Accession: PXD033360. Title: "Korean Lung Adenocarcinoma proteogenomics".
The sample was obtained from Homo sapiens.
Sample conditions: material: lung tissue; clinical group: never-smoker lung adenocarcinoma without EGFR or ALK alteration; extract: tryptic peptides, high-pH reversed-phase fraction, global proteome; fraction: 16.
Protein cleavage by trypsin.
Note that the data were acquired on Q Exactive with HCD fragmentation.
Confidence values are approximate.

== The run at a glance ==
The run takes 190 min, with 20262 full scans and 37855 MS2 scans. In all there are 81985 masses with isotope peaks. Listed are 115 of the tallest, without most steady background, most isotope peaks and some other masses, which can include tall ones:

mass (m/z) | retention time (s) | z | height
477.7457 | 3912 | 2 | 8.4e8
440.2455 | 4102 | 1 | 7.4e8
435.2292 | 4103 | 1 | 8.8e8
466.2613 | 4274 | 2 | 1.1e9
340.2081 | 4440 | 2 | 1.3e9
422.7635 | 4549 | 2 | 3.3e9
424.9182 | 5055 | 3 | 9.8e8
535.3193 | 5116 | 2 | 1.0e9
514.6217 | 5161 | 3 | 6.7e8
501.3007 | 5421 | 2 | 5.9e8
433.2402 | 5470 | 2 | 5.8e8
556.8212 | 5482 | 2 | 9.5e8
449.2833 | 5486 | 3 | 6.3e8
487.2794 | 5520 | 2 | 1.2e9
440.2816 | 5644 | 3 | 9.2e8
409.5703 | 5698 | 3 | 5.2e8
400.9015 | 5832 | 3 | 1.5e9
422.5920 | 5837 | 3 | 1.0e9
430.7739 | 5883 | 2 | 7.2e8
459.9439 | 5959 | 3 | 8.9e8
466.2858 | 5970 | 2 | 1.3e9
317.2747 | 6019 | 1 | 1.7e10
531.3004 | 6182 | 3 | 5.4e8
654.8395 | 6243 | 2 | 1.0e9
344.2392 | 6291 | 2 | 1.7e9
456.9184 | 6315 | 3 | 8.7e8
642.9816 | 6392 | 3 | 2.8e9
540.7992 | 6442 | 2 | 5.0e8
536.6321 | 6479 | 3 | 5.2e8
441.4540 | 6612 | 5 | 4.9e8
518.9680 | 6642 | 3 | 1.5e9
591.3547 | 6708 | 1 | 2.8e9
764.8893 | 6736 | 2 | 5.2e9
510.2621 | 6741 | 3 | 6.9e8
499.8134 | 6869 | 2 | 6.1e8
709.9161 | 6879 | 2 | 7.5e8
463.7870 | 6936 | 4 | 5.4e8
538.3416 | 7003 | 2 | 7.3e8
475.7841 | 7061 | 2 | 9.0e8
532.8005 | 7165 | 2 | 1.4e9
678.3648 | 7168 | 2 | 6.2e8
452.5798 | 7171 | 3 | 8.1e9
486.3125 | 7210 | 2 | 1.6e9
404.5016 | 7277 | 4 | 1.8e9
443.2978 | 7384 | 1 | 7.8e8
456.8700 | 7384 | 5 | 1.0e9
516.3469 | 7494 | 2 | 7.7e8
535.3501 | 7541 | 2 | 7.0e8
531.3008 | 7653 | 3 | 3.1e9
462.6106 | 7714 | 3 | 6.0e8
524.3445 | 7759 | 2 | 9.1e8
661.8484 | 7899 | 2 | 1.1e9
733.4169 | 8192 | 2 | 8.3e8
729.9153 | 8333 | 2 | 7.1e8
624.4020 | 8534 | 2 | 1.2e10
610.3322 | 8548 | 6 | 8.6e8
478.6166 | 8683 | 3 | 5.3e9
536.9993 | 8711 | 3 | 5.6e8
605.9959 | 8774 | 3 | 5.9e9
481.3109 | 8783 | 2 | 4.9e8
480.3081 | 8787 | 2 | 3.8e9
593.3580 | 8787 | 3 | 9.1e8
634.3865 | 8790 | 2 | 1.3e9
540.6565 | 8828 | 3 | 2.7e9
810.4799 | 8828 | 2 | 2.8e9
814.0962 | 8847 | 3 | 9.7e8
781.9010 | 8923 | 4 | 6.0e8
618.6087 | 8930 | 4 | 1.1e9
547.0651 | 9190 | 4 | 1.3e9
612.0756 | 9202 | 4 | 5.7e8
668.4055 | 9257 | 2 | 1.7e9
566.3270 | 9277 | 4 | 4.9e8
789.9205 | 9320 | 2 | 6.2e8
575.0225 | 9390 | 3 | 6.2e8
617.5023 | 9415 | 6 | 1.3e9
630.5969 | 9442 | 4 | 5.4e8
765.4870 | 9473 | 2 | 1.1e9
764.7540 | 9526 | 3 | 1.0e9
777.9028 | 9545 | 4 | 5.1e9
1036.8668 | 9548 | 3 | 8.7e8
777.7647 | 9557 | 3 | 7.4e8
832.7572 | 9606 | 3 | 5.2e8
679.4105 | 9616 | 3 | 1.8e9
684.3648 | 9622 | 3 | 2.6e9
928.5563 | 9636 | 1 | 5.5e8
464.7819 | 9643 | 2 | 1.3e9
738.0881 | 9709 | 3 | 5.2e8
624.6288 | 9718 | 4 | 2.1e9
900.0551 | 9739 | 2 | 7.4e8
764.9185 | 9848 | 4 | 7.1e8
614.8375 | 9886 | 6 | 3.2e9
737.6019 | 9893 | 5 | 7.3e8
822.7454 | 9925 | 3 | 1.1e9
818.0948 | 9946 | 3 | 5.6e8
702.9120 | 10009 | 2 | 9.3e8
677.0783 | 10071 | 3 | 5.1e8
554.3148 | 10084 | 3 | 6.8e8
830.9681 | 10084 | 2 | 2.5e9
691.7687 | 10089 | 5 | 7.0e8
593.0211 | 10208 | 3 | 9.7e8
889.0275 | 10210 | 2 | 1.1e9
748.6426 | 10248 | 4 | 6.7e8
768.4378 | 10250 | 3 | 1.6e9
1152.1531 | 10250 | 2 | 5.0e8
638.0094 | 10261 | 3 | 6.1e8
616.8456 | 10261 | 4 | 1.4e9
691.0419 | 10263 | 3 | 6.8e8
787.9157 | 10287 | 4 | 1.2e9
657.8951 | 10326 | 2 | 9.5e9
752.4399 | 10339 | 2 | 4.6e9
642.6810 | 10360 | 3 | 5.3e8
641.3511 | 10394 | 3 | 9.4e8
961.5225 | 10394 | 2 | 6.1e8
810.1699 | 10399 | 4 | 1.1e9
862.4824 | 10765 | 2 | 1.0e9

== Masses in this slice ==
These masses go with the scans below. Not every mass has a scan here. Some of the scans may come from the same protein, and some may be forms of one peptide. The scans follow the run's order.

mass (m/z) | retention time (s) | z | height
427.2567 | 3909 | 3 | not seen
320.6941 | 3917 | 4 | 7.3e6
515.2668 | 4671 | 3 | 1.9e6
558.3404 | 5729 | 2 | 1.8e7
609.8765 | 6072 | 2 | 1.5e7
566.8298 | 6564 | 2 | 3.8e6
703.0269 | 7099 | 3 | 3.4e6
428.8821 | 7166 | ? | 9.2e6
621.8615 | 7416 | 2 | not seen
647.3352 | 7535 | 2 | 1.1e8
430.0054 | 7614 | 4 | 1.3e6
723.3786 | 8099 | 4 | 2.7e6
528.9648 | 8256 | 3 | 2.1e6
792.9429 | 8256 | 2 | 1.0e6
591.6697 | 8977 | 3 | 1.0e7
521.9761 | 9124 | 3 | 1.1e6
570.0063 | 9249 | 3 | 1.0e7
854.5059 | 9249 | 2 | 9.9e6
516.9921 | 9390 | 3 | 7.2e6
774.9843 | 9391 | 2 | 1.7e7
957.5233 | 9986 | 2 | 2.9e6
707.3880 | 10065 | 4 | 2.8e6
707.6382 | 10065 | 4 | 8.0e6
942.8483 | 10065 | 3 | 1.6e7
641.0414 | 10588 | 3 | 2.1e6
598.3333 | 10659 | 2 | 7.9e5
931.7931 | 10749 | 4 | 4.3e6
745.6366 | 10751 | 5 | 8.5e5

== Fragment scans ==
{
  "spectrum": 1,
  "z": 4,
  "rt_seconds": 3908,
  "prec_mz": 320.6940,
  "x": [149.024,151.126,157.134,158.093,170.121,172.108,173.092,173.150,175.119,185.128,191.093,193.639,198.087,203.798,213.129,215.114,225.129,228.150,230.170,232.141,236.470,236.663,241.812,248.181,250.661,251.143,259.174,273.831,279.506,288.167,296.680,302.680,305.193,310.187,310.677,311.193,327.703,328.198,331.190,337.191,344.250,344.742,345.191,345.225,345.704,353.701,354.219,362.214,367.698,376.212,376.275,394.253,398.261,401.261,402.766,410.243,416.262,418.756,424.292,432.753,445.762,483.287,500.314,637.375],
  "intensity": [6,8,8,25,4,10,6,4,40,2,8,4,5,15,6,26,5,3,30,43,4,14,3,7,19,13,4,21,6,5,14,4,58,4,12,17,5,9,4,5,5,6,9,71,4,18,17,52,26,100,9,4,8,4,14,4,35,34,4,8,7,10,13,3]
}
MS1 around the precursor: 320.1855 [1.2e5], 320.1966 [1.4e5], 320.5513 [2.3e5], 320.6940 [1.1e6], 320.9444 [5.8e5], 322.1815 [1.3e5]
Potential peptides:
  (+229.16)-RNHNLALGR, very high
Peak annotations:
m/z 157.134: internal LA-CO
m/z 158.093: y1-NH3
m/z 175.119: y1
m/z 185.128: internal LA
m/z 193.639: b1++
m/z 213.129: b3+++
m/z 215.114: y2-NH3
m/z 230.170: whole tag
m/z 232.141: y2
m/z 250.661: b2++
m/z 251.143: b4+++
m/z 310.187: b3-H2O++
m/z 310.677: b3-NH3++
m/z 328.198: y3-NH3
m/z 345.225: y3
m/z 367.698: b4-NH3++
m/z 376.212: b4++
m/z 416.262: y4
m/z 432.753: b5++
m/z 483.287: b2-NH3
m/z 500.314: b2
m/z 637.375: b3

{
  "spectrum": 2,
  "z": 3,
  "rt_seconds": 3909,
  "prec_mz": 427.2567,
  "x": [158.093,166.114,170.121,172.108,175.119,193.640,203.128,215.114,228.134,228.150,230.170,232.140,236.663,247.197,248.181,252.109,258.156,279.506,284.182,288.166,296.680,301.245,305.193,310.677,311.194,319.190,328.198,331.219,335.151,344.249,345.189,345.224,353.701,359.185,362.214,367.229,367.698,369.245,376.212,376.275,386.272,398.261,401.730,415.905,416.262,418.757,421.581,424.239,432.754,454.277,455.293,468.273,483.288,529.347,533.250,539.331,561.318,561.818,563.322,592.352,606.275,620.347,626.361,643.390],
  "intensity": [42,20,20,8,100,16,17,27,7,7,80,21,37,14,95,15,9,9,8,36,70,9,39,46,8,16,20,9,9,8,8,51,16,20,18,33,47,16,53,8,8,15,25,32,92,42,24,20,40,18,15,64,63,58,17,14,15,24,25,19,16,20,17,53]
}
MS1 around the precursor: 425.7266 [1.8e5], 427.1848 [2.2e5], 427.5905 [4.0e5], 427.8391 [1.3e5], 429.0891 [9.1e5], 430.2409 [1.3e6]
The same neutral mass as scan 1, at another charge and at about the same time. The peaks in common include scan 1's b1++, b4++, b5++, y1, y2, y3 and y4.
Potential peptides:
  (+229.16)-RNHNLALGR, very high
Peak annotations:
m/z 158.093: y1-NH3
m/z 175.119: y1
m/z 193.640: b1++
m/z 215.114: y2-NH3
m/z 228.134: internal NL
m/z 230.170: whole tag
m/z 232.140: y2
m/z 252.109: internal NH
m/z 310.677: b3-NH3++
m/z 319.190: b3++
m/z 328.198: y3-NH3
m/z 345.224: y3
m/z 367.698: b4-NH3++
m/z 376.212: b4++
m/z 386.272: b1
m/z 416.262: y4
m/z 421.581: precursor-NH3+++
m/z 424.239: b5-NH3++
m/z 432.754: b5++
m/z 468.273: b6++
m/z 483.288: b2-NH3
m/z 529.347: y5
m/z 620.347: b3-NH3
m/z 626.361: y6-NH3
m/z 643.390: y6

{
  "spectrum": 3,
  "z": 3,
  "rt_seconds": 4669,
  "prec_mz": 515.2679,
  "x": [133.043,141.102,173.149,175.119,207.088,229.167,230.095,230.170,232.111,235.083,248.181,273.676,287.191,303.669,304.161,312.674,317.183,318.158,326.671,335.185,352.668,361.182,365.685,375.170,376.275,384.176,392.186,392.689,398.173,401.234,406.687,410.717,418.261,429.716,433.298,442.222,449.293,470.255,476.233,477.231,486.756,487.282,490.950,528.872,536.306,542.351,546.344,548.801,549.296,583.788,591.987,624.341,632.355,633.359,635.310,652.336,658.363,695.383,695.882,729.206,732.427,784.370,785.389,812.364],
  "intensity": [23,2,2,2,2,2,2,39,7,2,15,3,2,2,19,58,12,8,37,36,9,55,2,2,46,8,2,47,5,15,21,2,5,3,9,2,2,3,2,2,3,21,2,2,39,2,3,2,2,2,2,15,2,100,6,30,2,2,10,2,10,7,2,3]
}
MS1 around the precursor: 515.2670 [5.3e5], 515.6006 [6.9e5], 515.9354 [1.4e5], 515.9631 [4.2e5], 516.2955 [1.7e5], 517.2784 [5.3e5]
Potential peptides:
  (+229.16)-GNNHC(+57.02)VPC(+57.02)K(+229.16), very high
Peak annotations:
m/z 133.043: imm. C(cam)
m/z 230.170: whole tag
m/z 287.191: b1
m/z 317.183: y3++
m/z 318.158: b4-NH3++
m/z 326.671: b4++
m/z 376.275: y1
m/z 398.173: b5-NH3++
m/z 401.234: b2
m/z 406.687: b5++
m/z 487.282: a3
m/z 536.306: y2
m/z 624.341: a4
m/z 633.359: y3
m/z 635.310: b4-NH3
m/z 652.336: b4
m/z 732.427: y4
m/z 784.370: a5
m/z 812.364: b5

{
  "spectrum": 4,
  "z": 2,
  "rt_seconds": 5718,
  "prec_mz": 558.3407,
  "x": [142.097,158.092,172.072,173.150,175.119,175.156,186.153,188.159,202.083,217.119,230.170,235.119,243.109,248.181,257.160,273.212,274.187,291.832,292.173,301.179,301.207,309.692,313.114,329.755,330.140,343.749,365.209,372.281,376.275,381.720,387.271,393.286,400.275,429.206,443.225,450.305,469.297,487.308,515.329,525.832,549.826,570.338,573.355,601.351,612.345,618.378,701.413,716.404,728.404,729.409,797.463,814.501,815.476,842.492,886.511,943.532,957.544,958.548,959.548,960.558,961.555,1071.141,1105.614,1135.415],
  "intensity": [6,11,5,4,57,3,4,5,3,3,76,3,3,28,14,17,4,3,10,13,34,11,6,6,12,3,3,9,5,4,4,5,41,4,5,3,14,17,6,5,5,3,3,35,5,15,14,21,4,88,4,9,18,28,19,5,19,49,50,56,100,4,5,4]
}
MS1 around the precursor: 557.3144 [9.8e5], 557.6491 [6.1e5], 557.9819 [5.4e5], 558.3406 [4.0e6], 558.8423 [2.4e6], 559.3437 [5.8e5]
Potential peptides:
  (+229.16)-AVSNQIVR, very high
Peak annotations:
m/z 158.092: y1-NH3
m/z 175.119: y1
m/z 202.083: internal SN
m/z 230.170: whole tag
m/z 243.109: internal NQ
m/z 257.160: y2-NH3
m/z 273.212: a1
m/z 274.187: y2
m/z 301.207: b1
m/z 330.140: internal SNQ
m/z 372.281: a2
m/z 387.271: y3
m/z 400.275: b2
m/z 429.206: internal VSNQ
m/z 443.225: internal SNQI
m/z 469.297: b3-H2O
m/z 487.308: b3
m/z 515.329: y4
m/z 549.826: precursor-NH3++
m/z 573.355: a4
m/z 601.351: b4
m/z 612.345: y5-NH3
m/z 701.413: a5
m/z 716.404: y6
m/z 729.409: b5
m/z 797.463: y7-H2O
m/z 814.501: a6
m/z 815.476: y7
m/z 842.492: b6

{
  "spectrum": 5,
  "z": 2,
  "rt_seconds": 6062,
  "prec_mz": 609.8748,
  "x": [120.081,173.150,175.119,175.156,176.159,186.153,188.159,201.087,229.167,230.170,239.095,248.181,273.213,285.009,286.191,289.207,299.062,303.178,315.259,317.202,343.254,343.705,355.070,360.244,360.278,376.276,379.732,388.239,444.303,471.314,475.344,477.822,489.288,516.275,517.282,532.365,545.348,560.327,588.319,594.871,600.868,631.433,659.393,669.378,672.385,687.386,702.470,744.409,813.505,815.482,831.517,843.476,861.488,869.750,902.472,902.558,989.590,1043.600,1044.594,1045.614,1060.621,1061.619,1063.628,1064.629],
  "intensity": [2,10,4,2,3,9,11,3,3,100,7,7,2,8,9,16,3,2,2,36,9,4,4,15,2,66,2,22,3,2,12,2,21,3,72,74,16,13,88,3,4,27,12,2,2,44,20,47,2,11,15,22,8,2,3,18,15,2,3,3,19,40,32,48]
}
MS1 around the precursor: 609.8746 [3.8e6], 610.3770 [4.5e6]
Potential peptides:
  (+229.16)-SAEAVGVK(+229.16), very high
Peak annotations:
m/z 201.087: internal AE
m/z 230.170: whole tag
m/z 289.207: a1
m/z 317.202: b1
m/z 360.244: a2
m/z 376.276: y1
m/z 388.239: b2
m/z 475.344: y2
m/z 489.288: a3
m/z 517.282: b3
m/z 532.365: y3
m/z 560.327: a4
m/z 588.319: b4
m/z 600.868: precursor-H2O++
m/z 631.433: y4
m/z 659.393: a5
m/z 669.378: b5-H2O
m/z 687.386: b5
m/z 702.470: y5
m/z 744.409: b6
m/z 813.505: y6-H2O
m/z 815.482: a7
m/z 831.517: y6
m/z 843.476: b7
m/z 902.558: y7

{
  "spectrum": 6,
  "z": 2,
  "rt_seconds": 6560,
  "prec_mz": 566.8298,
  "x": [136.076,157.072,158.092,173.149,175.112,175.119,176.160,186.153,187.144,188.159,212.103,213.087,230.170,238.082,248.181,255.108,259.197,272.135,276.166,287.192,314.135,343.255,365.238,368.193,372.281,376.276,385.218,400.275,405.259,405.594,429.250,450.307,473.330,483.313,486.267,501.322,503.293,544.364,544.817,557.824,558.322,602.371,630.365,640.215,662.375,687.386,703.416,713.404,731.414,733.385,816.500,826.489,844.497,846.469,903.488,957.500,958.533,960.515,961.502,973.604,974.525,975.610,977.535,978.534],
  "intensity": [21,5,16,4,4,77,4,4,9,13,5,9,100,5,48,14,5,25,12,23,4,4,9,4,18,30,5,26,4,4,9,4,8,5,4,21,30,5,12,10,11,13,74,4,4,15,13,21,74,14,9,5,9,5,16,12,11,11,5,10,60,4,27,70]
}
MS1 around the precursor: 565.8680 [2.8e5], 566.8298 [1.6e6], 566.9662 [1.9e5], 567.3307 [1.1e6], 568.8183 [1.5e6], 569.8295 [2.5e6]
Potential peptides:
  (+229.16)-GLTETLNR, very high
Peak annotations:
m/z 158.092: y1-NH3
m/z 175.119: y1
m/z 230.170: whole tag
m/z 259.197: a1
m/z 272.135: y2-NH3
m/z 287.192: b1
m/z 372.281: a2
m/z 385.218: y3-NH3
m/z 400.275: b2
m/z 473.330: a3
m/z 483.313: b3-H2O
m/z 486.267: y4-NH3
m/z 501.322: b3
m/z 503.293: y4
m/z 557.824: precursor-H2O++
m/z 558.322: precursor-H2O++ iso1
m/z 602.371: a4
m/z 630.365: b4
m/z 703.416: a5
m/z 713.404: b5-H2O
m/z 731.414: b5
m/z 733.385: y6
m/z 816.500: a6
m/z 826.489: b6-H2O
m/z 844.497: b6
m/z 846.469: y7
m/z 958.533: b7

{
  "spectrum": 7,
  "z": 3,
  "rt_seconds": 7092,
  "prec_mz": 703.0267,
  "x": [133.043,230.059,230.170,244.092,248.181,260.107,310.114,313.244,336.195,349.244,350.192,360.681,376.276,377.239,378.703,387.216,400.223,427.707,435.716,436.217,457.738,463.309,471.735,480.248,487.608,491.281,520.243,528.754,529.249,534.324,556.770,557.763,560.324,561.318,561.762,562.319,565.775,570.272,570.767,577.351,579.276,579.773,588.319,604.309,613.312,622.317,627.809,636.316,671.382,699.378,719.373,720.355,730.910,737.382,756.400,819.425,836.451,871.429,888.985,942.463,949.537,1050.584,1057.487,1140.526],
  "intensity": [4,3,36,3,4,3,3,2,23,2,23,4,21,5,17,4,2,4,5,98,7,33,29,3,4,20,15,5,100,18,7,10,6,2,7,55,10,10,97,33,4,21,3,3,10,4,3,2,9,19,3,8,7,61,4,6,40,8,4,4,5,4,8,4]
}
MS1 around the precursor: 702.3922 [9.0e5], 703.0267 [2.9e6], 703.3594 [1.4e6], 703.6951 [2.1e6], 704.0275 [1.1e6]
Potential peptides:
  (+229.16)-FNAHGDAN(+0.98)TIVC(+57.02)NSK(+229.16), very high
Peak annotations:
m/z 133.043: imm. C(cam)
m/z 230.170: whole tag
m/z 244.092: internal GDA
m/z 260.107: internal VC(+57.02)
m/z 310.114: internal HGD
m/z 349.244: a1
m/z 350.192: b4++
m/z 360.681: y4-NH3++
m/z 376.276: y1
m/z 377.239: b1
m/z 378.703: b5++
m/z 427.707: b6-NH3++
m/z 436.217: b6++
m/z 463.309: y2
m/z 471.735: b7++
m/z 491.281: b2
m/z 520.243: b8-H2O++
m/z 529.249: b8++
m/z 534.324: a3
m/z 560.324: y3-NH3
m/z 562.319: b3
m/z 570.767: b9-H2O++
m/z 577.351: y3
m/z 579.773: b9++
m/z 636.316: b10++
m/z 671.382: a4
m/z 699.378: b4
m/z 719.373: y4-H2O
m/z 720.355: y4-NH3
m/z 737.382: y4
m/z 756.400: b5
m/z 819.425: y5-NH3
m/z 836.451: y5
m/z 871.429: b6
m/z 942.463: b7
m/z 949.537: y6
m/z 1050.584: y7
m/z 1057.487: b8
m/z 1140.526: b9-H2O

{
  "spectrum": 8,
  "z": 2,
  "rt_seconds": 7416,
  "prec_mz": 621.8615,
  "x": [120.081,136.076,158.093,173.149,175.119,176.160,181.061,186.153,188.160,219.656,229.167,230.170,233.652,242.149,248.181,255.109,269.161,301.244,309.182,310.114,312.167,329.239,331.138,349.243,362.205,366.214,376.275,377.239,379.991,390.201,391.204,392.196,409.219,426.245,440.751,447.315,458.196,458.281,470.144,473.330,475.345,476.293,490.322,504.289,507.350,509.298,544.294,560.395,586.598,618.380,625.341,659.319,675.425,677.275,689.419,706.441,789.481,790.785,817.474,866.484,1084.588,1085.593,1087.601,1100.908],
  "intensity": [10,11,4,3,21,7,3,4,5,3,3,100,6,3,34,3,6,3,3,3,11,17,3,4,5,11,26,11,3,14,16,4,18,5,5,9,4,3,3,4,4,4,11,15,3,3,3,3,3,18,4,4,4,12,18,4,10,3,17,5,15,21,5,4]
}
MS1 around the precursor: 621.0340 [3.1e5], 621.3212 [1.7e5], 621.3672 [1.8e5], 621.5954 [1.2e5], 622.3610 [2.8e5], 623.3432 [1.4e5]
Potential peptides:
  (+229.16)-FLQAQPPGR, moderate
Peak annotations:
m/z 120.081: imm. F
m/z 158.093: y1-NH3
m/z 175.119: y1
m/z 230.170: whole tag
m/z 312.167: y3-NH3
m/z 349.243: a1
m/z 377.239: b1
m/z 409.219: y4-NH3
m/z 426.245: y4
m/z 490.322: b2
m/z 618.380: b3
m/z 625.341: y6
m/z 689.419: b4
m/z 789.481: a5
m/z 817.474: b5
m/z 866.484: y8

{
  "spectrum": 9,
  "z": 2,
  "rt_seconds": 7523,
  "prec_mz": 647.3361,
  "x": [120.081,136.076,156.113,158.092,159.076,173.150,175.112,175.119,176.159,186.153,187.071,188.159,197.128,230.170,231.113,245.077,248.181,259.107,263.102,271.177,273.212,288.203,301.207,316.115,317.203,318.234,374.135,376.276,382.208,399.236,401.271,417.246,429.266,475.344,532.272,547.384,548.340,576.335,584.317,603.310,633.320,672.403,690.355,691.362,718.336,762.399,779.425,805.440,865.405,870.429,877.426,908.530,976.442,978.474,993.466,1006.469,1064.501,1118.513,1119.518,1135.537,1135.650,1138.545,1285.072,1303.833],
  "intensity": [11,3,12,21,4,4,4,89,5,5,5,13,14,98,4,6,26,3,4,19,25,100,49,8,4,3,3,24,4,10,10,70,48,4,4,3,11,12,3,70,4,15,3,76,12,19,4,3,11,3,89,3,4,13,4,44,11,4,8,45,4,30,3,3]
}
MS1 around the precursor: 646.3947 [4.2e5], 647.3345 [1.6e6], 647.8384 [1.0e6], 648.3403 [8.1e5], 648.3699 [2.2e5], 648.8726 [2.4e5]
Potential peptides:
  (+229.16)-AQFDADELR, very high
Peak annotations:
m/z 120.081: imm. F
m/z 158.092: y1-NH3
m/z 159.076: internal DA-CO
m/z 175.119: y1
m/z 187.071: internal DA
m/z 230.170: whole tag
m/z 245.077: internal DE
m/z 263.102: internal FD
m/z 271.177: y2-NH3
m/z 273.212: a1
m/z 288.203: y2
m/z 301.207: b1
m/z 316.115: internal ADE
m/z 399.236: y3-H2O
m/z 401.271: a2
m/z 417.246: y3
m/z 429.266: b2
m/z 532.272: y4
m/z 548.340: a3
m/z 576.335: b3
m/z 603.310: y5
m/z 691.362: b4
m/z 718.336: y6
m/z 762.399: b5
m/z 865.405: y7
m/z 877.426: b6
m/z 976.442: y8-NH3
m/z 978.474: a7
m/z 993.466: y8
m/z 1006.469: b7

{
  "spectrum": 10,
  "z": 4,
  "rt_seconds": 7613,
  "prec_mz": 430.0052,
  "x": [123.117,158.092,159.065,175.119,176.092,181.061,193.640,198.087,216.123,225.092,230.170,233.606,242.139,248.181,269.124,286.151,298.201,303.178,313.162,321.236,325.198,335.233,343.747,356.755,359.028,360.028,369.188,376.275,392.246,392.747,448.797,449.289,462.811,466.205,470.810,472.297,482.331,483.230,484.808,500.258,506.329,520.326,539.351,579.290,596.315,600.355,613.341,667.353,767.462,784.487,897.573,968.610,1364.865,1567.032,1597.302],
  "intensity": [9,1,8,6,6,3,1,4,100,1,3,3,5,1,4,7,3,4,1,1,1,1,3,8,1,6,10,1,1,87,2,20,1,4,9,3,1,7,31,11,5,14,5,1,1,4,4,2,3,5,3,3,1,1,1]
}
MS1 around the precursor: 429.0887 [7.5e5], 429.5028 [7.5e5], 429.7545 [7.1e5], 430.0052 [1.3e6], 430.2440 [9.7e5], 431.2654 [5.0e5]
Potential peptides:
  (+229.16)-RIGLDLAALNM(+15.99)QR selected as M+1, high
Peak annotations:
m/z 158.092: y1-NH3
m/z 175.119: y1
m/z 193.640: b1++
m/z 230.170: whole tag
m/z 286.151: y2-NH3
m/z 303.178: y2
m/z 335.233: b4++
m/z 392.747: b5++
m/z 449.289: b6++
m/z 482.331: b2-NH3
m/z 484.808: b7++
m/z 500.258: y4-CH4SO
m/z 520.326: b8++
m/z 539.351: b3-NH3
m/z 613.341: y5-CH4SO
m/z 767.462: b5-NH3
m/z 784.487: b5
m/z 897.573: b6
m/z 968.610: b7

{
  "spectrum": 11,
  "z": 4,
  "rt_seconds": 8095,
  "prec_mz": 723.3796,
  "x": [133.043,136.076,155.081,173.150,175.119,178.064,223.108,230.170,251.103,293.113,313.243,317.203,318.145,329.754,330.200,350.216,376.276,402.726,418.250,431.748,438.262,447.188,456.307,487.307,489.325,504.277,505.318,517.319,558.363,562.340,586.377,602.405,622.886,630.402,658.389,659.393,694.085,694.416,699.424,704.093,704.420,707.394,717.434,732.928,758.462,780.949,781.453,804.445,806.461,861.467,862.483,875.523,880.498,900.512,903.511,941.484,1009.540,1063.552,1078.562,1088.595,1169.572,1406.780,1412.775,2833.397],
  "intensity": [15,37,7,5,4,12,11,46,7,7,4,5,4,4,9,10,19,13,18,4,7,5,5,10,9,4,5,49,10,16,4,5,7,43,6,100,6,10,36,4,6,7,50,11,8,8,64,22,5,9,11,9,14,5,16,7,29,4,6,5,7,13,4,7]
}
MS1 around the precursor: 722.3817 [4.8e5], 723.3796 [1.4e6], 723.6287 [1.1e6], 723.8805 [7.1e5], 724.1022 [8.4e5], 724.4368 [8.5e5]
Potential peptides:
  (+229.16)-STVISYEC(+57.02)C(+57.02)PGYEK(+229.16)VPGEK(+229.16), very high
Peak annotations:
m/z 133.043: imm. C(cam)
m/z 136.076: imm. Y
m/z 155.081: internal PG
m/z 223.108: internal SY-CO
m/z 230.170: whole tag
m/z 251.103: internal SY
m/z 293.113: internal YE
m/z 317.203: b1
m/z 318.145: internal PGY
m/z 330.200: y4++
m/z 376.276: y1
m/z 418.250: b2
m/z 447.188: internal PGYE
m/z 487.307: y2-H2O
m/z 489.325: a3
m/z 505.318: y2
m/z 517.319: b3
m/z 558.363: y6++
m/z 562.340: y3
m/z 586.377: internal EK(+229.16)V
m/z 602.405: a4
m/z 622.886: y7++
m/z 630.402: b4
m/z 659.393: y4
m/z 699.424: b5-H2O
m/z 704.420: y8++
m/z 707.394: internal GYEK(+229.16)
m/z 717.434: b5
m/z 732.928: y9++
m/z 758.462: y5
m/z 781.453: y10++
m/z 804.445: internal PGYEK(+229.16)
m/z 861.467: y11++
m/z 862.483: b6-H2O
m/z 880.498: b6
m/z 903.511: internal PGYEK(+229.16)V
m/z 941.484: y12++
m/z 1009.540: b7
m/z 1169.572: b8

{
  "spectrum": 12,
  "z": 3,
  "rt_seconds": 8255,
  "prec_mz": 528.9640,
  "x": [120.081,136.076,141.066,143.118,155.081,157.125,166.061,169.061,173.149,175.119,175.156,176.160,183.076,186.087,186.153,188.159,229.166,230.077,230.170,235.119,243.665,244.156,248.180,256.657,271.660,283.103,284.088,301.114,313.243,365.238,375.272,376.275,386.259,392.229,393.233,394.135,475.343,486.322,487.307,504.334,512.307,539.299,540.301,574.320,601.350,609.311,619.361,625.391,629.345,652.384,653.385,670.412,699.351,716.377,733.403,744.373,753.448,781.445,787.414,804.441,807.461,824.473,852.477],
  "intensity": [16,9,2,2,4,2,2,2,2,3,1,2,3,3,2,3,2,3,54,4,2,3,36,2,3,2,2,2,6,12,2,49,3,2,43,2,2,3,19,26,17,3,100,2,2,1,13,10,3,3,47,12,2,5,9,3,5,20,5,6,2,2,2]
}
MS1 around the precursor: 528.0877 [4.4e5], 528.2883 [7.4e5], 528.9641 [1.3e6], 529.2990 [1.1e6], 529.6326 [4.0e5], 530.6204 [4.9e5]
Potential peptides:
  (+229.16)-YFLQANDQK(+229.16), very high
Peak annotations:
m/z 120.081: imm. F
m/z 136.076: imm. Y
m/z 186.087: internal AN
m/z 230.077: internal ND
m/z 230.170: whole tag
m/z 244.156: y2-NH3++
m/z 301.114: internal AND
m/z 365.238: a1
m/z 376.275: y1
m/z 393.233: b1
m/z 486.322: y2-H2O
m/z 487.307: y2-NH3
m/z 504.334: y2
m/z 512.307: a2
m/z 540.301: b2
m/z 601.350: y3-H2O
m/z 619.361: y3
m/z 625.391: a3
m/z 653.385: b3
m/z 716.377: y4-NH3
m/z 733.403: y4
m/z 753.448: a4
m/z 781.445: b4
m/z 787.414: y5-NH3
m/z 804.441: y5
m/z 852.477: b5

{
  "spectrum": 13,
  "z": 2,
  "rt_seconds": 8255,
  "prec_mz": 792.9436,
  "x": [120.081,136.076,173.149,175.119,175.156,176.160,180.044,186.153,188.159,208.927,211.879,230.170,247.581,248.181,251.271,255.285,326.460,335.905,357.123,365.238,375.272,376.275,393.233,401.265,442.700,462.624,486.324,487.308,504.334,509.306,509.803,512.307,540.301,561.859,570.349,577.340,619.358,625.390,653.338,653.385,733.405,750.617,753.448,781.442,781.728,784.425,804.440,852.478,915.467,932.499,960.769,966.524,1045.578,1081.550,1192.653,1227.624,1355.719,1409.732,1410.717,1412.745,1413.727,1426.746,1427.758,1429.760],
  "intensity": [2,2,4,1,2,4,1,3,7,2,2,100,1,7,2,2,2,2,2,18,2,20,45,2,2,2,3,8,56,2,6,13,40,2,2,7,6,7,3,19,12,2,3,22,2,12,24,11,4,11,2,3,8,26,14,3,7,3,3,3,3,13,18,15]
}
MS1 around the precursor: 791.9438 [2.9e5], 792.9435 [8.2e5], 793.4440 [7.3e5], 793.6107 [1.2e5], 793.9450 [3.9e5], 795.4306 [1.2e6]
The same neutral mass as scan 12, in a different charge state and at about the same time. The peaks in common include scan 12's b3, b4, b5, y1, y2, y3, y4 and y5.
Potential peptides:
  (+229.16)-YFLQANDQK(+229.16), very high
Peak annotations:
m/z 120.081: imm. F
m/z 136.076: imm. Y
m/z 230.170: whole tag
m/z 365.238: a1
m/z 376.275: y1
m/z 393.233: b1
m/z 486.324: y2-H2O
m/z 487.308: y2-NH3
m/z 504.334: y2
m/z 512.307: a2
m/z 540.301: b2
m/z 619.358: y3
m/z 625.390: a3
m/z 653.385: b3
m/z 733.405: y4
m/z 753.448: a4
m/z 781.442: b4
m/z 784.425: precursor-NH3++
m/z 804.440: y5
m/z 852.478: b5
m/z 915.467: y6-NH3
m/z 932.499: y6
m/z 966.524: b6
m/z 1045.578: y7
m/z 1081.550: b7
m/z 1192.653: y8

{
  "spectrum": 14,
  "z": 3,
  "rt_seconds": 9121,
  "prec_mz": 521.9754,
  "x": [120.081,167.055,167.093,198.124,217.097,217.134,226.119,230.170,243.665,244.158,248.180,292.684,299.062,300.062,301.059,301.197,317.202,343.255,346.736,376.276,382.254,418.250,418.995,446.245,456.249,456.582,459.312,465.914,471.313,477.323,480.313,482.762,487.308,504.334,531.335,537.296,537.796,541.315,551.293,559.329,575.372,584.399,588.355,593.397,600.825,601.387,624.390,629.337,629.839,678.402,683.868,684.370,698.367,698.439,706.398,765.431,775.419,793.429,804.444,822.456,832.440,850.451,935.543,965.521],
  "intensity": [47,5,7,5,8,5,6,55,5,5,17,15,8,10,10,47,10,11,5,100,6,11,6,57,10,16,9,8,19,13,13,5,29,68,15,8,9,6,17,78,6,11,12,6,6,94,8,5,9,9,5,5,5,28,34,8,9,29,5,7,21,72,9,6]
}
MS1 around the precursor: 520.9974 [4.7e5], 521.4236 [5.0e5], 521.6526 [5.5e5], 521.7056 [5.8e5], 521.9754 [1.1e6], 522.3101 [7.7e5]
Potential peptides:
  (+229.16)-SELFSGLPQK(+229.16), very high
Peak annotations:
m/z 120.081: imm. F
m/z 198.124: internal PQ-CO
m/z 226.119: internal PQ
m/z 230.170: whole tag
m/z 244.158: y2-NH3++
m/z 292.684: y3-NH3++
m/z 301.197: y3++
m/z 317.202: b1
m/z 376.276: y1
m/z 418.250: a2
m/z 446.245: b2
m/z 487.308: y2-NH3
m/z 504.334: y2
m/z 531.335: a3
m/z 541.315: b3-H2O
m/z 559.329: b3
m/z 601.387: y3
m/z 678.402: a4
m/z 706.398: b4
m/z 765.431: a5
m/z 775.419: b5-H2O
m/z 793.429: b5
m/z 822.456: a6
m/z 832.440: b6-H2O
m/z 850.451: b6

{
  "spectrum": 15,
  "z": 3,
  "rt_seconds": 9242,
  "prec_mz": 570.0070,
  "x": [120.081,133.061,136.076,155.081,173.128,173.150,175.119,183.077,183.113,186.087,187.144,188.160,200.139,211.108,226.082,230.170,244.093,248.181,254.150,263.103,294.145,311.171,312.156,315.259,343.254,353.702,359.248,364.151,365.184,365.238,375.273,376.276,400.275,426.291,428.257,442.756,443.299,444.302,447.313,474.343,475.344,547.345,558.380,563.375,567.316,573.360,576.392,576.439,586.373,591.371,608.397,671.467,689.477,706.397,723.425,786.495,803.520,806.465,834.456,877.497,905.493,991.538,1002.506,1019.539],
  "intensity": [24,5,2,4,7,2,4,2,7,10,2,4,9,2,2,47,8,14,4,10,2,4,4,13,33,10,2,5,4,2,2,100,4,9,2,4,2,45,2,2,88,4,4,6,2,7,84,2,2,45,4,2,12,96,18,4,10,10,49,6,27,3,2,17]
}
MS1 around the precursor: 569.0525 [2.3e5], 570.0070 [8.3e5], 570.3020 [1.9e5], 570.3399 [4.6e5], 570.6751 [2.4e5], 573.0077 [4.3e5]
Potential peptides:
  (+229.16)-ITFDQANLTVK(+229.16), very high
Peak annotations:
m/z 120.081: imm. F
m/z 186.087: internal AN
m/z 230.170: whole tag
m/z 244.093: internal DQ
m/z 263.103: internal FD
m/z 315.259: a1
m/z 343.254: b1
m/z 359.248: y1-NH3
m/z 364.151: internal TFD
m/z 376.276: y1
m/z 426.291: b2-H2O
m/z 444.302: b2
m/z 475.344: y2
m/z 558.380: y3-H2O
m/z 563.375: a3
m/z 573.360: b3-H2O
m/z 576.392: y3
m/z 591.371: b3
m/z 671.467: y4-H2O
m/z 689.477: y4
m/z 706.397: b4
m/z 786.495: y5-NH3
m/z 803.520: y5
m/z 806.465: a5
m/z 834.456: b5
m/z 877.497: a6
m/z 905.493: b6
m/z 991.538: a7
m/z 1002.506: b7-NH3
m/z 1019.539: b7

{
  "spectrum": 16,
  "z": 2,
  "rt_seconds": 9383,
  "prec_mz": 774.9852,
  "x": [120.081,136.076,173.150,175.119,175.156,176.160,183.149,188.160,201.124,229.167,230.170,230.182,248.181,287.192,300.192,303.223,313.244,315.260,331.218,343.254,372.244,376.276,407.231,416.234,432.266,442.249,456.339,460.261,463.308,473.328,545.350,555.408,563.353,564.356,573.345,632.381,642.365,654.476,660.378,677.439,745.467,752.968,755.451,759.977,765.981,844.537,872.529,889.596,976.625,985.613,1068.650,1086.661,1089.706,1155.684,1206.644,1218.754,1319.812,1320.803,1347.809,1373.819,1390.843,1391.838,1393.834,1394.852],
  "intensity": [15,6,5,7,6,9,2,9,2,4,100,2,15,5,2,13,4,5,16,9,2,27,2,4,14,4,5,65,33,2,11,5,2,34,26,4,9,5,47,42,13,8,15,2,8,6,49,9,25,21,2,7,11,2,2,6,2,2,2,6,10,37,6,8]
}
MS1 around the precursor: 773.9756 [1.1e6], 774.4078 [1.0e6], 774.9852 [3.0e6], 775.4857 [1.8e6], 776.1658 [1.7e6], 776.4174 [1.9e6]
Potential peptides:
  (+229.16)-TEISLVLTSK(+229.16), very high
Peak annotations:
m/z 201.124: internal IS
m/z 230.170: whole tag
m/z 300.192: internal SLV
m/z 303.223: a1
m/z 331.218: b1
m/z 376.276: y1
m/z 432.266: a2
m/z 442.249: b2-H2O
m/z 460.261: b2
m/z 463.308: y2
m/z 564.356: y3
m/z 573.345: b3
m/z 632.381: a4
m/z 642.365: b4-H2O
m/z 660.378: b4
m/z 677.439: y4
m/z 755.451: b5-H2O
m/z 765.981: precursor-H2O++
m/z 844.537: a6
m/z 872.529: b6
m/z 889.596: y6
m/z 976.625: y7
m/z 985.613: b7
m/z 1068.650: b8-H2O
m/z 1086.661: b8
m/z 1089.706: y8
m/z 1155.684: b9-H2O
m/z 1218.754: y9

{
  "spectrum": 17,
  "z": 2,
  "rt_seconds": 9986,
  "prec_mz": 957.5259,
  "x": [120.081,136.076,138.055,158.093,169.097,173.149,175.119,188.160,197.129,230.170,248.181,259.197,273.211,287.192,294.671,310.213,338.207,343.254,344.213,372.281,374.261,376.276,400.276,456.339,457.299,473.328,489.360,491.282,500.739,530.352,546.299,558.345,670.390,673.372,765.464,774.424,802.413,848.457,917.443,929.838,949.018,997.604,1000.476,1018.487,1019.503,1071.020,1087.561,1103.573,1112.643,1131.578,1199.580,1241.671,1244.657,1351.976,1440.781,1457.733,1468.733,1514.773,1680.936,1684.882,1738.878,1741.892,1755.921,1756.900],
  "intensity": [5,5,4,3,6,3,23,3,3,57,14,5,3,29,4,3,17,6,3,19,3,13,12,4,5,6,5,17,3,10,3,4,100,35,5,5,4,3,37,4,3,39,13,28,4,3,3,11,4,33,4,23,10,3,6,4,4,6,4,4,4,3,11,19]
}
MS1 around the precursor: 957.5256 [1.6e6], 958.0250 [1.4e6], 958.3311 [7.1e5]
Potential peptides:
  (+229.16)-GLGTDEDTLIE(-18.01)ILASR, moderate
  (+229.16)-GLGTDEDTLIEILAS(-18.01)R, very low
Peak annotations (top candidate):
m/z 158.093: y1-NH3
m/z 175.119: y1
m/z 230.170: whole tag
m/z 259.197: a1
m/z 287.192: b1
m/z 338.207: internal LIE(-18.01)
m/z 372.281: a2
m/z 400.276: b2
m/z 457.299: b3
m/z 530.352: a4
m/z 558.345: b4
m/z 670.390: y6
m/z 673.372: b5
m/z 765.464: y7-H2O
m/z 774.424: a6
m/z 802.413: b6
m/z 917.443: b7
m/z 949.018: precursor-NH3++
m/z 997.604: y9
m/z 1000.476: b8-H2O
m/z 1018.487: b8
m/z 1103.573: a9
m/z 1131.578: b9
m/z 1241.671: y11
m/z 1244.657: b10
m/z 1514.773: y14

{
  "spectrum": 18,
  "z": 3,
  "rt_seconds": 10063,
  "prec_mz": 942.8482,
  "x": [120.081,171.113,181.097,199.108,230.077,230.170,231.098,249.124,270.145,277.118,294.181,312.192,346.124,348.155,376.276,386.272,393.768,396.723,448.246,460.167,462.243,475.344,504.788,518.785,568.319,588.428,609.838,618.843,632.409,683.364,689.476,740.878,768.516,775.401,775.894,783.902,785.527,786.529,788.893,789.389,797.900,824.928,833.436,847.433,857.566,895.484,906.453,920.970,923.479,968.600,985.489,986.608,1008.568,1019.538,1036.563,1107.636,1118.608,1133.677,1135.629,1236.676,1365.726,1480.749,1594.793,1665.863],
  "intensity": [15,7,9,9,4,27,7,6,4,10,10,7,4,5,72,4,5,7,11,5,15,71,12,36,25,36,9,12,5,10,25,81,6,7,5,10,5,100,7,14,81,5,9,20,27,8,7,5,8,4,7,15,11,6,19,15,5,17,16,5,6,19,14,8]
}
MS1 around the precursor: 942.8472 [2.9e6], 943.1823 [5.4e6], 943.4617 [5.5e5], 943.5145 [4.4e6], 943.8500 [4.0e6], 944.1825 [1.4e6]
Potential peptides:
  (+229.16)-RFVC(+57.02)MLVTEDNVFEAPTIVK(+229.16), very high
Peak annotations:
m/z 120.081: imm. F
m/z 171.113: internal PT-CO
m/z 181.097: internal PT-H2O
m/z 199.108: internal PT
m/z 230.077: internal DN
m/z 230.170: whole tag
m/z 231.098: internal TE
m/z 249.124: internal FE-CO
m/z 270.145: internal APT
m/z 277.118: internal FE
m/z 294.181: internal PTI-H2O
m/z 312.192: internal PTI
m/z 346.124: internal TED
m/z 348.155: internal FEA
m/z 376.276: y1
m/z 386.272: b1
m/z 393.768: y5++
m/z 396.723: b4++
m/z 460.167: internal TEDN
m/z 462.243: b5++
m/z 475.344: y2
m/z 518.785: b6++
m/z 568.319: b7++
m/z 588.428: y3
m/z 609.838: b8-H2O++
m/z 618.843: b8++
m/z 632.409: b3
m/z 683.364: b9++
m/z 689.476: y4
m/z 740.878: b10++
m/z 768.516: y5-H2O
m/z 786.529: y5
m/z 788.893: b11-H2O++
m/z 789.389: b11-NH3++
m/z 797.900: b11++
m/z 847.433: b12++
m/z 857.566: y6
m/z 895.484: a5
m/z 906.453: b5-NH3
m/z 920.970: b13++
m/z 923.479: b5
m/z 968.600: y7-H2O
m/z 985.489: b14++
m/z 986.608: y7
m/z 1008.568: a6
m/z 1019.538: b6-NH3
m/z 1036.563: b6
m/z 1107.636: a7
m/z 1118.608: b7-NH3
m/z 1133.677: y8
m/z 1135.629: b7
m/z 1236.676: b8
m/z 1365.726: b9
m/z 1480.749: b10
m/z 1594.793: b11

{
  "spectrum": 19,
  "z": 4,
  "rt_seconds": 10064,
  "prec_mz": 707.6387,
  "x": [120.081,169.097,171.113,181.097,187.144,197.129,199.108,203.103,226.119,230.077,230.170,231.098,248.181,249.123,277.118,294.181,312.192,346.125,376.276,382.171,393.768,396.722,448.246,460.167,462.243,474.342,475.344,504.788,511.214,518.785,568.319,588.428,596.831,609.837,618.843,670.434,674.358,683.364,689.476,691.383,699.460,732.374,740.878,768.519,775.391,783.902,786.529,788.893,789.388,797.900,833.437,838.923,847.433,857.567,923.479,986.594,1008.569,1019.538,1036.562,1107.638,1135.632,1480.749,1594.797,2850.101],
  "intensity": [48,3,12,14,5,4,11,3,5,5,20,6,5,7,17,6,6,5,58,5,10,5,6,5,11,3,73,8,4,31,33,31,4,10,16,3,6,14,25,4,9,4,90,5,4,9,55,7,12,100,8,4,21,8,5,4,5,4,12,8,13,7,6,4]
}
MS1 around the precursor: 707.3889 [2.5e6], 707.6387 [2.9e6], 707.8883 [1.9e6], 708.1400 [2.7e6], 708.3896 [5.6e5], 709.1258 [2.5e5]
Potential peptides:
  (+229.16)-RFVC(+57.02)MLVTEDNVFEAPTIVK(+229.16) selected as M+1, very high
Peak annotations:
m/z 120.081: imm. F
m/z 169.097: internal AP
m/z 171.113: internal PT-CO
m/z 181.097: internal PT-H2O
m/z 199.108: internal PT
m/z 203.103: internal TE-CO
m/z 230.077: internal DN
m/z 230.170: whole tag
m/z 231.098: internal TE
m/z 249.123: internal FE-CO
m/z 277.118: internal FE
m/z 294.181: internal PTI-H2O
m/z 312.192: internal PTI
m/z 346.125: internal TED
m/z 376.276: y1
m/z 393.768: y5++
m/z 396.722: b4++
m/z 460.167: internal TEDN
m/z 462.243: b5++
m/z 475.344: y2
m/z 518.785: b6++
m/z 568.319: b7++
m/z 588.428: y3
m/z 609.837: b8-H2O++
m/z 618.843: b8++
m/z 674.358: b9-H2O++
m/z 683.364: b9++
m/z 689.476: y4
m/z 740.878: b10++
m/z 768.519: y5-H2O
m/z 786.529: y5
m/z 788.893: b11-H2O++
m/z 789.388: b11-NH3++
m/z 797.900: b11++
m/z 838.923: b12-NH3++
m/z 847.433: b12++
m/z 857.567: y6
m/z 923.479: b5
m/z 1008.569: a6
m/z 1019.538: b6-NH3
m/z 1036.562: b6
m/z 1107.638: a7
m/z 1135.632: b7
m/z 1480.749: b10
m/z 1594.797: b11

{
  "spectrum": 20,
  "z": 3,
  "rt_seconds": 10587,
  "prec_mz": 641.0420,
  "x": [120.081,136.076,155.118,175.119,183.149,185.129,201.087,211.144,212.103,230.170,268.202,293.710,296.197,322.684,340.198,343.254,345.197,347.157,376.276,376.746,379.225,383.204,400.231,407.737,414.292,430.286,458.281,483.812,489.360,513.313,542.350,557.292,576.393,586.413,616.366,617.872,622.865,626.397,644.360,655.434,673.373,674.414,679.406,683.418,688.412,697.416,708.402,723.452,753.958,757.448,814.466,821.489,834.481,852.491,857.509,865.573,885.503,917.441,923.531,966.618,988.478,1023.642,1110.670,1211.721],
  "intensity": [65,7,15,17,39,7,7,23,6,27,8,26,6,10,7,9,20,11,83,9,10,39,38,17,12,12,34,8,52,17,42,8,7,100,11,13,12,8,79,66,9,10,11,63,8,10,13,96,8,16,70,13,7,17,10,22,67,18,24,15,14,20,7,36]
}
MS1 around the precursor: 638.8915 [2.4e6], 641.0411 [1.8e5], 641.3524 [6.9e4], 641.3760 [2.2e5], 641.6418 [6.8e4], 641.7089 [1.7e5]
Potential peptides:
  (+229.16)-DIWIGAIAEPLLPGAR, very high
Peak annotations:
m/z 175.119: y1
m/z 230.170: whole tag
m/z 345.197: b1
m/z 383.204: y4-NH3
m/z 400.231: y4
m/z 430.286: a2
m/z 458.281: b2
m/z 513.313: y5
m/z 616.366: a3
m/z 626.397: y6
m/z 644.360: b3
m/z 723.452: y7
m/z 757.448: b4
m/z 814.466: b5
m/z 834.481: y8-H2O
m/z 852.491: y8
m/z 857.509: a6
m/z 885.503: b6
m/z 923.531: y9

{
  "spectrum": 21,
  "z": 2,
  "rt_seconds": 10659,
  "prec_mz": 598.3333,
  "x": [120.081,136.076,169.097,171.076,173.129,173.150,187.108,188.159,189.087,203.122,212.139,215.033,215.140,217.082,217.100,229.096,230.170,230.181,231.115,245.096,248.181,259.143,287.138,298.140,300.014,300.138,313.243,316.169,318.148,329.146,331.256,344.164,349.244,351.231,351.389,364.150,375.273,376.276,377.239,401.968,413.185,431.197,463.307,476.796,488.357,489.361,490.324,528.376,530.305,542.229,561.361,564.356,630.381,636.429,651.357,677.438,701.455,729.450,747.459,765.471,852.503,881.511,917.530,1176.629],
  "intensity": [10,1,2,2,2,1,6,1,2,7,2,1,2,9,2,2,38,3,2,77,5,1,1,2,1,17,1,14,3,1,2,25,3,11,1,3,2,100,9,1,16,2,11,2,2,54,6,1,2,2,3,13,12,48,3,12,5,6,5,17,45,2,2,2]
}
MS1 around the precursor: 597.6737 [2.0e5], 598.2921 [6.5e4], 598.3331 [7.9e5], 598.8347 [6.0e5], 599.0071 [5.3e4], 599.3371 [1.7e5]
Potential peptides:
  (+42.01)-AMVSEFLK(+229.16), very high
Peak annotations:
m/z 120.081: imm. F
m/z 169.097: internal VS-H2O
m/z 187.108: internal VS
m/z 189.087: internal SE-CO
m/z 203.122: internal MV-CO
m/z 217.082: internal SE
m/z 217.100: a2
m/z 230.170: whole tag
m/z 231.115: internal MV
m/z 245.096: b2
m/z 300.138: internal MVS-H2O
m/z 316.169: a3
m/z 318.148: internal MVS
m/z 344.164: b3
m/z 364.150: internal SEF
m/z 376.276: y1
m/z 413.185: b4-H2O
m/z 431.197: b4
m/z 489.361: y2
m/z 542.229: b5-H2O
m/z 636.429: y3
m/z 747.459: y4-H2O
m/z 765.471: y4
m/z 852.503: y5

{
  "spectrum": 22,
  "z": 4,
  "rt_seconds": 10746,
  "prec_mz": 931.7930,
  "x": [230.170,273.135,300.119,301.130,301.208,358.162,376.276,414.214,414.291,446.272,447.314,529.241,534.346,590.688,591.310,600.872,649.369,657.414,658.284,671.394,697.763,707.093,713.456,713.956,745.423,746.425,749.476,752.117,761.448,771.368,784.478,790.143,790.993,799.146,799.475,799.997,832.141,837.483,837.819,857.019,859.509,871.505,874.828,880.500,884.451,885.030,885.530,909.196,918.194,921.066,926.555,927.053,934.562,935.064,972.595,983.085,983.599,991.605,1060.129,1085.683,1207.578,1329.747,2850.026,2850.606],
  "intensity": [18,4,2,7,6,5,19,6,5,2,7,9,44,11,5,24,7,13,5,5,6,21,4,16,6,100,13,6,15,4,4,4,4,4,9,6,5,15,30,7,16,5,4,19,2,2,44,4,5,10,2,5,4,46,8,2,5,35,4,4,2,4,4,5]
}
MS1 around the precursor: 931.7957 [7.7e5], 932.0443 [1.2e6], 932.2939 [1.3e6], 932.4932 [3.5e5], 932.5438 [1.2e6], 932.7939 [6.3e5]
Potential peptides:
  (+229.16)-AIISNK(+229.16)DILATNGVIHYIDELLIPDSAK(+229.16), very high
Peak annotations:
m/z 230.170: whole tag
m/z 273.135: internal HY-CO
m/z 300.119: internal PDS
m/z 301.130: internal HY
m/z 301.208: b1
m/z 358.162: internal IDE
m/z 376.276: y1
m/z 414.214: internal IHY
m/z 414.291: b2
m/z 447.314: y2
m/z 529.241: internal HYID
m/z 534.346: y3
m/z 600.872: b7++
m/z 649.369: y4
m/z 657.414: b8++
m/z 707.093: b16+++
m/z 713.956: b9++
m/z 746.425: y5
m/z 749.476: b10++
m/z 761.448: b17+++
m/z 790.993: b11-H2O++
m/z 799.146: b18+++
m/z 799.475: b18+++ iso1
m/z 799.997: b11++
m/z 837.483: b19+++
m/z 837.819: b19+++ iso1
m/z 857.019: b12++
m/z 859.509: y6
m/z 880.500: b20+++
m/z 885.530: b13++
m/z 918.194: b21+++
m/z 926.555: b14-NH3++
m/z 927.053: b14-NH3++ iso1
m/z 935.064: b14++
m/z 972.595: y7
m/z 983.085: b15-NH3++
m/z 991.605: b15++
m/z 1060.129: b16++
m/z 1085.683: y8
m/z 1329.747: y10

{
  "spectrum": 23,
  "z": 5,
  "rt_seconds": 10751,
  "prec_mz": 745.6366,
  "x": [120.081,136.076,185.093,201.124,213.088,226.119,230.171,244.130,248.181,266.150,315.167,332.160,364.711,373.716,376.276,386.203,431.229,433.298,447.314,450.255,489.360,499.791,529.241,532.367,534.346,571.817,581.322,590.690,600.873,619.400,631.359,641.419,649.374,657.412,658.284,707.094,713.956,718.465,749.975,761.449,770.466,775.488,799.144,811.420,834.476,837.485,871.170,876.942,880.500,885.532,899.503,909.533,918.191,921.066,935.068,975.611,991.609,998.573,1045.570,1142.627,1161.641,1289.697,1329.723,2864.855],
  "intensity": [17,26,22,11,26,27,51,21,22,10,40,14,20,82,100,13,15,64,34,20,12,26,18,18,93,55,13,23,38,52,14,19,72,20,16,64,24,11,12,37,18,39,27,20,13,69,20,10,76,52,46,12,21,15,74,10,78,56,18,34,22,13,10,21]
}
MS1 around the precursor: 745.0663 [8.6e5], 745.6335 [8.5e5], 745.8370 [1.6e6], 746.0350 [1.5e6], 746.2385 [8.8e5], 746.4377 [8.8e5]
Same neutral mass as scan 22, at another charge and at about the same time. The peaks in common include scan 22's b18+++, b19+++, b20+++, b21+++, y1, y2, y3 and y4.
Potential peptides:
  (+229.16)-AIISNK(+229.16)DILATNGVIHYIDELLIPDSAK(+229.16), very high
Peak annotations:
m/z 136.076: imm. Y
m/z 185.093: internal PD-CO
m/z 201.124: internal IS
m/z 213.088: internal PD
m/z 230.171: whole tag
m/z 315.167: internal ISN
m/z 364.711: y5-H2O++
m/z 373.716: y5++
m/z 376.276: y1
m/z 447.314: y2
m/z 529.241: internal HYID
m/z 534.346: y3
m/z 600.873: b7++
m/z 631.359: y4-H2O
m/z 649.374: y4
m/z 657.412: b8++
m/z 707.094: b16+++
m/z 713.956: b9++
m/z 761.449: b17+++
m/z 799.144: b18+++
m/z 837.485: b19+++
m/z 880.500: b20+++
m/z 885.532: b13++
m/z 918.191: b21+++
m/z 935.068: b14++
m/z 991.609: b15++

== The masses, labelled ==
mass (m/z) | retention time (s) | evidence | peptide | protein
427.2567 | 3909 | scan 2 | (+229.16)-RNHNLALGR | RAD50
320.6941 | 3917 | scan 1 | (+229.16)-RNHNLALGR | RAD50
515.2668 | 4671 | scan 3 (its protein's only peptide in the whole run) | (+229.16)-GNNHC(+57.02)VPC(+57.02)K(+229.16) | LTBR (rests on one peptide)
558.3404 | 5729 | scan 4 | (+229.16)-AVSNQIVR | EPX
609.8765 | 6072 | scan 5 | (+229.16)-SAEAVGVK(+229.16) | RPA1
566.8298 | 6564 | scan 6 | (+229.16)-GLTETLNR | TGFBI
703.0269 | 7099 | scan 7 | (+229.16)-FNAHGDAN(+0.98)TIVC(+57.02)NSK(+229.16) | LGALS1
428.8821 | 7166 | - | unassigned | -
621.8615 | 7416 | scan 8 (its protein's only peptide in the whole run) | (+229.16)-FLQAQPPGR (uncertain) | B3GNT6, if the peptide is right (rests on one peptide)
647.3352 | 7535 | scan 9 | (+229.16)-AQFDADELR | ANXA1
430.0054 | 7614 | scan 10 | (+229.16)-RIGLDLAALNM(+15.99)QR selected as M+1 | EPX
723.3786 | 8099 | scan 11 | (+229.16)-STVISYEC(+57.02)C(+57.02)PGYEK(+229.16)VPGEK(+229.16) | TGFBI
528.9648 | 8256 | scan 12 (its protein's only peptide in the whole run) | (+229.16)-YFLQANDQK(+229.16) | PLEKHA2 (rests on one peptide)
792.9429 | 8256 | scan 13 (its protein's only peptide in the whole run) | (+229.16)-YFLQANDQK(+229.16) | PLEKHA2 (rests on one peptide)
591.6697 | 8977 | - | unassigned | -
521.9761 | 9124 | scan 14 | (+229.16)-SELFSGLPQK(+229.16) | RARS2
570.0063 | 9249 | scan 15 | (+229.16)-ITFDQANLTVK(+229.16) | LGALS1
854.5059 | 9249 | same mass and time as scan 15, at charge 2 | (+229.16)-ITFDQANLTVK(+229.16) | LGALS1
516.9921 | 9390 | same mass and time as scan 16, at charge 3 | (+229.16)-TEISLVLTSK(+229.16) | IQGAP2
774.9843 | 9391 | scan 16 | (+229.16)-TEISLVLTSK(+229.16) | IQGAP2
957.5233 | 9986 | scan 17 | (+229.16)-GLGTDEDTLIE(-18.01)ILASR (site uncertain) | ANXA1
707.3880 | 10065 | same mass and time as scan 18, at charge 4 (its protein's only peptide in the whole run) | (+229.16)-RFVC(+57.02)MLVTEDNVFEAPTIVK(+229.16) | ALCAM (rests on one peptide)
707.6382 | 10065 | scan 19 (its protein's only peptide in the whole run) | (+229.16)-RFVC(+57.02)MLVTEDNVFEAPTIVK(+229.16) selected as M+1 | ALCAM (rests on one peptide)
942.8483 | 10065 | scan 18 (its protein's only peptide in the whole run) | (+229.16)-RFVC(+57.02)MLVTEDNVFEAPTIVK(+229.16) | ALCAM (rests on one peptide)
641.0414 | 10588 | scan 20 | (+229.16)-DIWIGAIAEPLLPGAR | EPX
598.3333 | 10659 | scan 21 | (+42.01)-AMVSEFLK(+229.16) | ANXA1
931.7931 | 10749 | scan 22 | (+229.16)-AIISNK(+229.16)DILATNGVIHYIDELLIPDSAK(+229.16) | TGFBI
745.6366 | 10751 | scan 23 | (+229.16)-AIISNK(+229.16)DILATNGVIHYIDELLIPDSAK(+229.16) | TGFBI

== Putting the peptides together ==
- Scans 4, 10 and 20: 3 peptides of Eosinophil peroxidase (EPX, P11678). These scans cover residues 201-208, 550-562 and 613-628 of its 715 residues.
- Scans 6, 11, 22 and 23: 3 peptides of Transforming growth factor-beta-induced protein ig-h3 (TGFBI, Q15582). These scans cover residues 77-95, 350-377 and 526-533 of its 683 residues.
- Scans 7 and 15: 2 peptides of Galectin-1 (LGALS1, P09382). These scans cover residues 50-64 and 90-100 of its 135 residues.
- Scans 9, 17 and 21: 3 peptides of Annexin A1 (ANXA1, P04083). These scans cover residues 2-9, 116-124 and 129-144 of its 346 residues.